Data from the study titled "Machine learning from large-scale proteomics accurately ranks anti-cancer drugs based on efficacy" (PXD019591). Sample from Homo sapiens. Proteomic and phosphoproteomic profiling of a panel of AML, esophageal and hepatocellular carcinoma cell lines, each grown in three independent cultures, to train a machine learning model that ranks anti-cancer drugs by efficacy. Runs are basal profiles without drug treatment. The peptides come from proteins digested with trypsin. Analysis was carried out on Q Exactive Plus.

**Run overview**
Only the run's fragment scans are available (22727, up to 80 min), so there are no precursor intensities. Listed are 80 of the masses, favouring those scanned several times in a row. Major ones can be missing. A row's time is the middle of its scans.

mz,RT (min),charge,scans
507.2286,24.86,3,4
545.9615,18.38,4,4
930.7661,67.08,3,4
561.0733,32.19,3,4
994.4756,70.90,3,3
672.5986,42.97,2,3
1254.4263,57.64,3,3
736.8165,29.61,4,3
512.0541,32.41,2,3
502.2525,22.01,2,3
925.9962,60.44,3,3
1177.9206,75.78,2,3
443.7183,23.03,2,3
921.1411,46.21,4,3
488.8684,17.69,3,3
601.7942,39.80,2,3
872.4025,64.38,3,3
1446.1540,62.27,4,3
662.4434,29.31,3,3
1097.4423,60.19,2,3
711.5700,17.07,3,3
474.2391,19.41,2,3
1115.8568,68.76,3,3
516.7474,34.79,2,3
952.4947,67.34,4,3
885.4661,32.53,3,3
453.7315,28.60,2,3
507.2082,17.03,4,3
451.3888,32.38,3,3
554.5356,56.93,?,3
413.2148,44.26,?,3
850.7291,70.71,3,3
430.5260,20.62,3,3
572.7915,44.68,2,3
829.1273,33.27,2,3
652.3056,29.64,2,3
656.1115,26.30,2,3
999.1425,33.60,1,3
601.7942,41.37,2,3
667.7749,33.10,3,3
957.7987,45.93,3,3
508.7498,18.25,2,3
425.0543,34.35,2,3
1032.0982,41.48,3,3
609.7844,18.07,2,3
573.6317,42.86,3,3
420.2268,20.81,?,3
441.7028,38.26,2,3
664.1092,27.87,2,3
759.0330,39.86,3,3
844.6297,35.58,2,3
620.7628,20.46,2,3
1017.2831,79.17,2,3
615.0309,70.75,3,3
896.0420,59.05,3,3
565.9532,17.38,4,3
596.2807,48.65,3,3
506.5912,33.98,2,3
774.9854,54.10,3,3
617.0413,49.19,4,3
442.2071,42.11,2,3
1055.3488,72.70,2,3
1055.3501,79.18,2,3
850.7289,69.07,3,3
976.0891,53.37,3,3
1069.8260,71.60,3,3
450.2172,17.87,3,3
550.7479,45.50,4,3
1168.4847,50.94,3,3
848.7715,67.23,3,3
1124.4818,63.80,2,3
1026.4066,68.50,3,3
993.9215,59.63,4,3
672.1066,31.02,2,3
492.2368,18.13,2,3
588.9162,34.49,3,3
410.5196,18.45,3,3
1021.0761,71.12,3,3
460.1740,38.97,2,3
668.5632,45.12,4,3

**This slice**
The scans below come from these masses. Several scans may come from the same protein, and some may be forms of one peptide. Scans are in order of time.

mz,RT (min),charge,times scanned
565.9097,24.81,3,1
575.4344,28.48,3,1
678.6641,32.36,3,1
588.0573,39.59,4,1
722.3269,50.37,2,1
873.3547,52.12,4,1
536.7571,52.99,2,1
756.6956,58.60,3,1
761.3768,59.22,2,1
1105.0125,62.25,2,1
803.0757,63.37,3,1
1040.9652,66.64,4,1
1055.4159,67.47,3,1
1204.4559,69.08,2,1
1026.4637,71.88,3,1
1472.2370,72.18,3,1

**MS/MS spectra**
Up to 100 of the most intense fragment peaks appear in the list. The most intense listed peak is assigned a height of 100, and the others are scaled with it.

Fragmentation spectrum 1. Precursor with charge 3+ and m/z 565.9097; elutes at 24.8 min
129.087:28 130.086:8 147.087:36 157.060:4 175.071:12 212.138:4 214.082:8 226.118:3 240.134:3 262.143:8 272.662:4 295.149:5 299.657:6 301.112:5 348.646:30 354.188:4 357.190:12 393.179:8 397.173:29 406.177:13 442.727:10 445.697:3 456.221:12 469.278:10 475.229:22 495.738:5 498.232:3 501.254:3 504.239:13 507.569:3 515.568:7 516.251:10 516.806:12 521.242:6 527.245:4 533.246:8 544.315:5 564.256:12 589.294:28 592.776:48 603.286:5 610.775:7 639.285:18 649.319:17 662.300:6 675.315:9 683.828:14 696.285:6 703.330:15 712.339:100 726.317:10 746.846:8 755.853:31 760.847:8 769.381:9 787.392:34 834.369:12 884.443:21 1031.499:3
Matched peaks:
130.09 y1-NH3
157.06 b2-H2O
175.07 b2
214.08 b3-H2O
262.14 y2
301.11 b4-H3PO4
393.18 y3
495.74 y8^2
533.25 precursor-H3PO4^3
564.26 y9^2
592.78 y10^2
603.29 b12-H3PO4^2
649.32 y11^2
683.83 y12-H3PO4^2
712.34 y13-H3PO4^2
726.32 b14-H3PO4^2
755.85 y14-H3PO4^2
834.37 y7
Peptide: SSGS(+79.97)LGHRPSQEMDK
ID confidence: near certain, 99%
Other candidates: nothing close
From: Centrosomal protein of 170 kDa (CEP170, Q5SW79)

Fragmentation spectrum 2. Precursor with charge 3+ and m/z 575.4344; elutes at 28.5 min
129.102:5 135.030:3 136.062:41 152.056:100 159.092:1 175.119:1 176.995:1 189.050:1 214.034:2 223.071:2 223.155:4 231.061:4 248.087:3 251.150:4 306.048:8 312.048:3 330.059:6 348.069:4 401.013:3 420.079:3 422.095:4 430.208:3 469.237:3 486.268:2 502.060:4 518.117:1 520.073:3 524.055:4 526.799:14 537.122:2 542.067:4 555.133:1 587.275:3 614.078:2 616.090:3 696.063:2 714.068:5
Matched peaks: nothing assigned
Peptide: no reliable match

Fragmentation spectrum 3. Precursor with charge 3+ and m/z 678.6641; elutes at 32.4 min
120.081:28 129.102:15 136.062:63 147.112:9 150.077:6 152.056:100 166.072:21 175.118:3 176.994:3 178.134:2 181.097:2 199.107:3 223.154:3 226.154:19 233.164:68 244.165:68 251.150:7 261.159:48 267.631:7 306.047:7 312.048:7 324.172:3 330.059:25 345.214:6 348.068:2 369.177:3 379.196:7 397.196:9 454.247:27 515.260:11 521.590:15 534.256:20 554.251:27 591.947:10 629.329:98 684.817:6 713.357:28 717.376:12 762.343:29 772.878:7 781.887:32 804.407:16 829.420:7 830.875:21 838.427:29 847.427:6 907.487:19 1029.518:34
Matched peaks:
120.08 F immonium
129.10 y1-H2O
147.11 y1
181.10 internal PT-H2O
199.11 internal PT
223.15 internal LH-CO
226.15 y2-H2O
233.16 a2
244.17 y2
251.15 internal LH
261.16 b2
345.21 y3
454.25 b8-H3PO4^2
515.26 y10^2
554.25 y15^3
591.95 y16^3
713.36 y14-H3PO4^2
717.38 y7
762.34 y14^2
781.89 y15-H3PO4^2
804.41 y8
830.88 y15^2
838.43 y16-H3PO4^2
907.49 b8-H3PO4
1029.52 y10
Peptide: IFLHGRNS(+79.97)PQSSPTSTPK
ID confidence: near certain, 99%
Other candidates: nothing close
From: Influenza virus NS1A-binding protein (IVNS1ABP, Q9Y6Y0)

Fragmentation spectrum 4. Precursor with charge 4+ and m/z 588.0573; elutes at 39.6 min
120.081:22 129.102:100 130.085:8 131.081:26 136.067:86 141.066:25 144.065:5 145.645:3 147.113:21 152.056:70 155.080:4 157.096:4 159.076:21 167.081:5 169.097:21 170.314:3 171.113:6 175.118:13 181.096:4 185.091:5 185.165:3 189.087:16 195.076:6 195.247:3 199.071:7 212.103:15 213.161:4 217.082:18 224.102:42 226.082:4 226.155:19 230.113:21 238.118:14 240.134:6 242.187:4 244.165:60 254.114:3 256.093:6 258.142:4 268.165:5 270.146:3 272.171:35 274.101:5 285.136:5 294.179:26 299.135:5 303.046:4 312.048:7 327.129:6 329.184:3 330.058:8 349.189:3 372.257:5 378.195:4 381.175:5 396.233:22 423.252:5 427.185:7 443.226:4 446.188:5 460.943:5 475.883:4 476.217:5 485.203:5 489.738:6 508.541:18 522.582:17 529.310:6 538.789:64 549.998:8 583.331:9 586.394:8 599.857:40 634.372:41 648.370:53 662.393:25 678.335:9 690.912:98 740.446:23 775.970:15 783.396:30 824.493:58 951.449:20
Matched peaks:
129.10 y1-H2O
130.09 y1-NH3
131.08 a2
141.07 b2-H2O
147.11 y1
159.08 b2
226.16 y2-H2O
244.17 y2
256.09 b3-H2O
268.17 internal PAV
270.15 internal TPA
274.10 b3
372.26 y3
446.19 internal TDTQ
485.20 b5-H2O
586.39 y5
599.86 y11^2
634.37 y12-H3PO4^2
690.91 y13-H3PO4^2
740.45 y14-H3PO4^2
775.97 y15-H3PO4^2
824.49 y16-H3PO4^2
Peptide: GTDTQTPAVLS(+79.97)PSKTQATLKPK
ID confidence: near certain, 98%
Other candidates: nothing close
From: 28S rRNA (cytosine(4447)-C(5))-methyltransferase (NOP2, P46087)

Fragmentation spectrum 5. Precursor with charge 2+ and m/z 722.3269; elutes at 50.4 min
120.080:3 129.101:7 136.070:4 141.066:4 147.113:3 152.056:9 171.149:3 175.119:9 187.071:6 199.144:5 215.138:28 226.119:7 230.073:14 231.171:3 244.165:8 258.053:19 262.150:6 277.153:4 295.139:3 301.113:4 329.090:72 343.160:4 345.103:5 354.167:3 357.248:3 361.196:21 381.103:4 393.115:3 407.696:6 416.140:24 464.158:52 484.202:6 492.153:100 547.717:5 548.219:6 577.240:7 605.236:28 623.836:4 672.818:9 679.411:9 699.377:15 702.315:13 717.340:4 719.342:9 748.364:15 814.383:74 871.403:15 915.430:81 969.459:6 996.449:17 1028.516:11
Matched peaks:
175.12 y1
187.07 b2
262.15 y2
301.11 b3
343.16 internal NDI
345.10 internal DND
407.70 y6^2
416.14 b4
814.38 y6
915.43 y7
1028.52 y8
Peptide: ADNDITPY(+79.97)LVSR
ID confidence: near certain, 99%
Other candidates: nothing close
From: Serine/threonine-protein kinase PRP4 homolog (PRP4K, Q13523)

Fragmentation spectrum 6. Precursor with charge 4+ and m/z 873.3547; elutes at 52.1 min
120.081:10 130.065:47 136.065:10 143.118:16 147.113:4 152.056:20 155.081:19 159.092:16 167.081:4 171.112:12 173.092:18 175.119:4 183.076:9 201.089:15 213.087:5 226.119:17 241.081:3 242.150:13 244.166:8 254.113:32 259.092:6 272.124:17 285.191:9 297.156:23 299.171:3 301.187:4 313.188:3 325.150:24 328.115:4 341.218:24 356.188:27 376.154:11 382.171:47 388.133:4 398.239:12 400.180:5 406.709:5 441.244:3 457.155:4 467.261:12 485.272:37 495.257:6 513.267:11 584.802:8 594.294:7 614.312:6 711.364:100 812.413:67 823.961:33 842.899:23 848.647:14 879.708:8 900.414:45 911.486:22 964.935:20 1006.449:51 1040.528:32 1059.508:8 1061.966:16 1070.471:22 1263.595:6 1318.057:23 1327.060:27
Matched peaks:
147.11 y1
155.08 internal GP
159.09 W immonium
171.11 y3^2
173.09 a2
183.08 b2-H2O
201.09 b2
241.08 internal EE-H2O
242.15 internal IQ
244.17 y2
254.11 b3-H2O
259.09 internal EE
272.12 b3
299.17 internal GIQ
313.19 internal AAGI
325.15 b4-H2O
341.22 y3
356.19 y7^2
382.17 b5-H2O
388.13 internal EEE
398.24 y4
400.18 b5
406.71 y8^2
467.26 y5-H2O
485.27 y5
495.26 b6-H2O
513.27 b6
614.31 y6
711.36 y7
812.41 y8
842.90 y15^2
900.41 y16^2
911.49 y9
964.94 y17^2
1006.45 y18-H3PO4^2
1040.53 y10
Peptide: EAAAGIQWS(+79.97)EEET(+79.97)EDEEEEKEVTPESGPPK
ID confidence: near certain, 99%
Other candidates: nothing close
From: 28S rRNA (cytosine(4447)-C(5))-methyltransferase (NOP2, P46087)

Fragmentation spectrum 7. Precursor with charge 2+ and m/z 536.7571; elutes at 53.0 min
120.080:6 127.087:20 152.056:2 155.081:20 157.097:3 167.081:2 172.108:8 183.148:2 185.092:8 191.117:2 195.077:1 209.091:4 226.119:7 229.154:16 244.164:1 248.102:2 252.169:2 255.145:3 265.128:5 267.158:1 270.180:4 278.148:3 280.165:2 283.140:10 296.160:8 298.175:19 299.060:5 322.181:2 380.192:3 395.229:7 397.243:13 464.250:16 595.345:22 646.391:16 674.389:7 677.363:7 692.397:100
Matched peaks:
127.09 a2
155.08 b2
226.12 internal PQ
229.15 y2
255.15 a3
265.13 b3-H2O
278.15 internal PPT-H2O
283.14 b3
296.16 internal PPT
298.18 y3-H3PO4
380.19 b4
395.23 internal PPTV
397.24 y4-H3PO4
595.35 y6-H3PO4
677.36 b7
692.40 y7-H3PO4
Peptide: GPQPPTVS(+79.97)PI
ID confidence: near certain, 99%
Other candidates: nothing close
From: 28S rRNA (cytosine(4447)-C(5))-methyltransferase (NOP2, P46087)

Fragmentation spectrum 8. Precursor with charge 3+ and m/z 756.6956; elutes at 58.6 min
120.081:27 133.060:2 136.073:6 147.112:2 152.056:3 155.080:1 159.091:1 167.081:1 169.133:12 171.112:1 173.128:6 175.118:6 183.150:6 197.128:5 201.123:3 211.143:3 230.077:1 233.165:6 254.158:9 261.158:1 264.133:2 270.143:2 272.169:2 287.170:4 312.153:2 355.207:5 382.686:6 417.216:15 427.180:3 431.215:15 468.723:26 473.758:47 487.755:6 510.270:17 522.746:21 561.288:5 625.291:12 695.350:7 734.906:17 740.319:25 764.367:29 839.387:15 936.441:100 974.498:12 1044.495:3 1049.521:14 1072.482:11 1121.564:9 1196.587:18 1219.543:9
Matched peaks:
120.08 F immonium
169.13 internal PV-CO
175.12 y1
183.15 internal PI-CO
197.13 internal PV
211.14 internal PI
233.17 internal IF-CO
254.16 b2
261.16 internal IF
312.15 internal PVD
355.21 b3
382.69 b7-H3PO4^2
427.18 internal PVDD
431.22 b8-H3PO4^2
468.72 y8^2
487.76 b9-H3PO4^2
510.27 y4
561.29 b10-H3PO4^2
625.29 y5
695.35 b6
740.32 y6
764.37 b7-H3PO4
839.39 y7
936.44 y8
974.50 b9-H3PO4
1049.52 y9
1072.48 b9
1121.56 b10-H3PO4
1196.59 y10
1219.54 b10
Peptide: RPTPQDS(+79.97)PIFLPVDDTSFR
ID confidence: near certain, 99%
Other candidates: nothing close
From: Fatty acid synthase (FASN, P49327)

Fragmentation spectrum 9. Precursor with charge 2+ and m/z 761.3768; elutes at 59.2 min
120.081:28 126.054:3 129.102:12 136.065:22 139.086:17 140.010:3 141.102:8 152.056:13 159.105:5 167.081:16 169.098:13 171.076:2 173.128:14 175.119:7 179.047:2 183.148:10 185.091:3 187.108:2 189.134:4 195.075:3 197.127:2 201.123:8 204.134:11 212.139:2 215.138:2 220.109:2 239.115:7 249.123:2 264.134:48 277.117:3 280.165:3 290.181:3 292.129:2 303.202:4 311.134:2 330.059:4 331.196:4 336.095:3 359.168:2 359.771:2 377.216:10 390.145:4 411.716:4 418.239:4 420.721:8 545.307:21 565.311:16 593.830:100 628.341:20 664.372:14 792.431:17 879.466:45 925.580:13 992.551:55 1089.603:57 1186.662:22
Matched peaks: nothing assigned
Peptide: no confident match

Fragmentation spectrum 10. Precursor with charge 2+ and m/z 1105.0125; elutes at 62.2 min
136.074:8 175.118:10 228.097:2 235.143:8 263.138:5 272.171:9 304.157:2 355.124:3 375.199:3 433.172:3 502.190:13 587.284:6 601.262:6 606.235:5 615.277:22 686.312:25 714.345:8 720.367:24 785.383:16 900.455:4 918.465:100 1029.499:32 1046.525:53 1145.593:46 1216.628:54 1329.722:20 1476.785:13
Matched peaks:
136.07 Y immonium
175.12 y1
235.14 a2
263.14 b2
304.16 y2
375.20 y3
720.37 y6
900.46 y8-H2O
918.47 y8
1029.50 y9-NH3
1046.53 y9
1145.59 y10
1216.63 y11
1329.72 y12
1476.79 y13
Peptide: VYSS(+79.97)SEFLAVQPTPTFAER
ID confidence: toss-up, 40%
Other candidates: VYS(+79.97)SSEFLAVQPTPTFAER, long shot, 35%; VYSSS(+79.97)EFLAVQPTPTFAER, long shot, 25%
Same sequence; the site is what is uncertain.
From: Microtubule-associated serine/threonine-protein kinase 3 (MAST3, O60307)

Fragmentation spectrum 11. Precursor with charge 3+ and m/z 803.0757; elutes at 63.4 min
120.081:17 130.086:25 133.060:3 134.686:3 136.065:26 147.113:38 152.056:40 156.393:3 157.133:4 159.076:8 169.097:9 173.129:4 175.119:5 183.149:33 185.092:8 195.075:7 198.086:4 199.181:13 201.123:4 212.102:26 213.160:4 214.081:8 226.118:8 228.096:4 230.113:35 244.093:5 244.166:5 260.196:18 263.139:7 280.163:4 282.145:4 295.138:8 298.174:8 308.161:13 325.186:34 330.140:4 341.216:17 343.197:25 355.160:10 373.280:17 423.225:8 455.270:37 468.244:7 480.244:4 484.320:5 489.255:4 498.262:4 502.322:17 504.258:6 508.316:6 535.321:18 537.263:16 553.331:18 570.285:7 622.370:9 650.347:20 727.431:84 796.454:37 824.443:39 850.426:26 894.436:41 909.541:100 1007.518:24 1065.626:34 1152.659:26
Matched peaks:
130.09 y1-NH3
147.11 y1
159.08 internal TG
173.13 internal IS-CO
201.12 internal IS
212.10 b2-H2O
213.16 internal VI
226.12 internal PQ
230.11 b2
260.20 y2
280.16 internal PIS-H2O
298.17 internal PIS
325.19 b3-H2O
343.20 b3
355.16 internal PQE
373.28 y3
423.23 b4-NH3
455.27 y8-H3PO4^2
468.24 internal PQEL
502.32 y4
504.26 y8^2
535.32 b5-H2O
553.33 b5
570.29 internal PISGSQ
727.43 y6
796.45 y7-H3PO4
894.44 y7
909.54 y8-H3PO4
1007.52 y8
1065.63 y10-H3PO4
1152.66 y11-H3PO4
Peptide: QTLPISGSQTGSSGVIS(+79.97)PQELLK
ID confidence: near certain, 99%
Other candidates: nothing close
From: mRNA-decapping enzyme 1B (DCP1B, Q8IZD4)

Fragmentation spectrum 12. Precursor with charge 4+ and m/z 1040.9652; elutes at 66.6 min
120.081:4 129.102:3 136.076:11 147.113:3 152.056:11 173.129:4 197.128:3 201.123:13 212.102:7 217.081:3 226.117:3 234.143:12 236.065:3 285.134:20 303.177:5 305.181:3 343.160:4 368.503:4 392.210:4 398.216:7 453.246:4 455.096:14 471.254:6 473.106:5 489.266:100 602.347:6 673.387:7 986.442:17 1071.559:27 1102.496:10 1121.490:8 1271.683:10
Matched peaks:
120.08 F immonium
129.10 y1-H2O
147.11 y1
173.13 internal SL-CO
201.12 internal SL
212.10 internal NP
217.08 internal TD
234.14 y2
285.13 b2
305.18 y3
343.16 internal PSAS
392.21 y4
398.22 b3
453.25 internal PNLQ
471.25 y5-H2O
489.27 y5
602.35 y6
673.39 y7
986.44 b16^2
1071.56 y11-H3PO4
1121.49 b19-H3PO4^2
1271.68 y13-H3PO4
Peptide: FHINWEDNTEKLEDAES(+79.97)SNPNLQSLLS(+79.97)TDALPSASK
ID confidence: long shot, 25%
Other candidates: FHINWEDNTEKLEDAESS(+79.97)NPNLQSLLS(+79.97)TDALPSASK, long shot, 25%; FHINWEDNTEKLEDAES(+79.97)SNPNLQSLLST(+79.97)DALPSASK, long shot, 10%; FHINWEDNTEKLEDAESS(+79.97)NPNLQSLLST(+79.97)DALPSASK, long shot, 10%
Same sequence; the site is what is uncertain.
From: Histone chaperone ASF1A (ASF1A, Q9Y294), if the peptide is right

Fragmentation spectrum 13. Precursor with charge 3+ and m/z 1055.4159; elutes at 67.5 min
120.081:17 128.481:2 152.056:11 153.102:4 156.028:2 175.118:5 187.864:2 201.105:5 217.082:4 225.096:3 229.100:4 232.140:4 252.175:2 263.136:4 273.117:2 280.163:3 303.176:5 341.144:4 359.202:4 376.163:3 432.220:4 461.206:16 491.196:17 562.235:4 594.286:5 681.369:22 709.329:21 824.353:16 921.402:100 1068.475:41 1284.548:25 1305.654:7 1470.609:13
Matched peaks:
120.08 F immonium
175.12 y1
201.11 internal PM-CO
217.08 internal TD
229.10 internal PM
232.14 y2
273.12 b3
303.18 y3
432.22 y4
461.21 y8^2
491.20 b5
562.24 internal PMFDA
709.33 y6
824.35 y7
921.40 y8
1068.48 y9
1284.55 y11
1470.61 y13
Peptide: GSQMSTDTMVS(+79.97)NPMFDASEFPDNYEAGR
ID confidence: long shot, 35%
Other candidates: GSQMS(+79.97)TDTMVSNPMFDASEFPDNYEAGR, long shot, 20%; GSQMSTDT(+79.97)MVSNPMFDASEFPDNYEAGR, long shot, 20%; GSQMST(+79.97)DTMVSNPMFDASEFPDNYEAGR, long shot, 10%
Same sequence; the site is what is uncertain.
From: Ral GTPase-activating protein subunit beta (RALGAPB, Q86X10)

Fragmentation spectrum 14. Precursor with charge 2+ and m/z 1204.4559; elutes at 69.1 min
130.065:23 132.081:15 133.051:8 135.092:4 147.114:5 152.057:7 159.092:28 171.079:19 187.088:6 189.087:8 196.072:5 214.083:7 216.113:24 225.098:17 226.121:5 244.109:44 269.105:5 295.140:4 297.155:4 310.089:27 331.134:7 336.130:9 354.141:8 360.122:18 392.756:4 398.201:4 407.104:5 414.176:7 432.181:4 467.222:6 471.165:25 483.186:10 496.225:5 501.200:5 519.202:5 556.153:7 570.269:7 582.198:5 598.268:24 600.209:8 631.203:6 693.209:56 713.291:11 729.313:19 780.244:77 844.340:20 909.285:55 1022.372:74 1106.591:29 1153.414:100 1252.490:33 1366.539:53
Matched peaks:
159.09 W immonium
189.09 internal ST
216.11 a2
225.10 internal SH
244.11 b2
269.11 internal HM
310.09 y2
331.13 b3
336.13 internal ESH-H2O
354.14 internal ESH
407.10 y3-H2O
414.18 b4-H2O
432.18 b4
467.22 internal LESH
471.17 internal SHMD
501.20 b5-H2O
556.15 y4
693.21 y5
780.24 y6
909.29 y7
1022.37 y8
1153.41 y9
1252.49 y10
1366.54 y11
Peptide: GWSTSENS(+79.97)LNVMLESHMDC(+57.02)M
ID confidence: toss-up, 60%
Other candidates: GWSTS(+79.97)ENSLNVMLESHMDC(+57.02)M, long shot, 30%; GWST(+79.97)SENSLNVMLESHMDC(+57.02)M, long shot, 5%
Same sequence; the site is what is uncertain.
From: Histone chaperone ASF1A (ASF1A, Q9Y294)

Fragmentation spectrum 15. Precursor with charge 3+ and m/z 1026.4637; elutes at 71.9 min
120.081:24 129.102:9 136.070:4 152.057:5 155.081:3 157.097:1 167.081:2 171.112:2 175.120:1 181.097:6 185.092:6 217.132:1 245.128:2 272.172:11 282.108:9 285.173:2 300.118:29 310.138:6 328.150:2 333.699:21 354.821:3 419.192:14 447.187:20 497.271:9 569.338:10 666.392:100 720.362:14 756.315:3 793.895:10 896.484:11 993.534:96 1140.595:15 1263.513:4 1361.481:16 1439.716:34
Matched peaks: nothing assigned
Peptide: no reliable match

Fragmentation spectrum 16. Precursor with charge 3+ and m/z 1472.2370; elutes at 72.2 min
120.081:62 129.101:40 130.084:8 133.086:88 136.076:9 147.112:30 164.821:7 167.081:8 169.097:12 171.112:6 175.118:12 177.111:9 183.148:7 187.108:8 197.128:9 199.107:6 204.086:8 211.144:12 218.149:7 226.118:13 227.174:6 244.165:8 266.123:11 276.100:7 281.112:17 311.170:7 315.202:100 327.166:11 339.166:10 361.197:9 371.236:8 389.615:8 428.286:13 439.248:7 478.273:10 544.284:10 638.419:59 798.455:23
Matched peaks:
129.10 y1-H2O
147.11 y1
218.15 y2
266.12 b2
315.20 y3
361.20 b3-H2O
428.29 y4
478.27 b4
638.42 y6
798.46 y7
Peptide: HQIVTMS(+79.97)NDVS(+79.97)EEESEEEEEDS(+79.97)DEEEVELC(+57.02)PILPAK
ID confidence: long shot, 10%
Other candidates: HQIVTMS(+79.97)NDVS(+79.97)EEES(+79.97)EEEEEDSDEEEVELC(+57.02)PILPAK, long shot, 10%; HQIVTMS(+79.97)NDVSEEES(+79.97)EEEEEDS(+79.97)DEEEVELC(+57.02)PILPAK, long shot, 10%; HQIVTMSNDVS(+79.97)EEES(+79.97)EEEEEDS(+79.97)DEEEVELC(+57.02)PILPAK, long shot, 5%
Same sequence; the site is what is uncertain.
From: Nucleoplasmin-3 (NPM3, O75607), if the peptide is right

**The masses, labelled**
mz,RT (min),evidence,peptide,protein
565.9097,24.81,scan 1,SSGS(+79.97)LGHRPSQEMDK,CEP170
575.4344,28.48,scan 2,unknown,-
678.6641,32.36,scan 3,IFLHGRNS(+79.97)PQSSPTSTPK,IVNS1ABP
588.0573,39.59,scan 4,GTDTQTPAVLS(+79.97)PSKTQATLKPK,NOP2
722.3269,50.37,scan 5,ADNDITPY(+79.97)LVSR,PRP4K
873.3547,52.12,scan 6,EAAAGIQWS(+79.97)EEET(+79.97)EDEEEEKEVTPESGPPK,NOP2
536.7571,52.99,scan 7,GPQPPTVS(+79.97)PI,NOP2
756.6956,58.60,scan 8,RPTPQDS(+79.97)PIFLPVDDTSFR,FASN
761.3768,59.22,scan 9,unknown,-
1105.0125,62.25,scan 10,VYSS(+79.97)SEFLAVQPTPTFAER (site uncertain),MAST3
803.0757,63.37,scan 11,QTLPISGSQTGSSGVIS(+79.97)PQELLK,DCP1B
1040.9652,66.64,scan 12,FHINWEDNTEKLEDAES(+79.97)SNPNLQSLLS(+79.97)TDALPSASK (only a guess),"ASF1A, if the peptide is right"
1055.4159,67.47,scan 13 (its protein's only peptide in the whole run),GSQMSTDTMVS(+79.97)NPMFDASEFPDNYEAGR (site uncertain),RALGAPB (rests on one peptide)
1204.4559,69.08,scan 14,GWSTSENS(+79.97)LNVMLESHMDC(+57.02)M (site uncertain),ASF1A
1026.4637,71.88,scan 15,unknown,-
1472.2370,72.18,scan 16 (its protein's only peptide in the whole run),HQIVTMS(+79.97)NDVS(+79.97)EEESEEEEEDS(+79.97)DEEEVELC(+57.02)PILPAK (only a guess),"NPM3, if the peptide is right (rests on one peptide)"

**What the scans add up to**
- Scans 4, 6 and 7: 3 peptides of 28S rRNA (cytosine(4447)-C(5))-methyltransferase (NOP2, P46087). These scans cover residues 173-202, 722-743 and 779-788 of its 812 residues.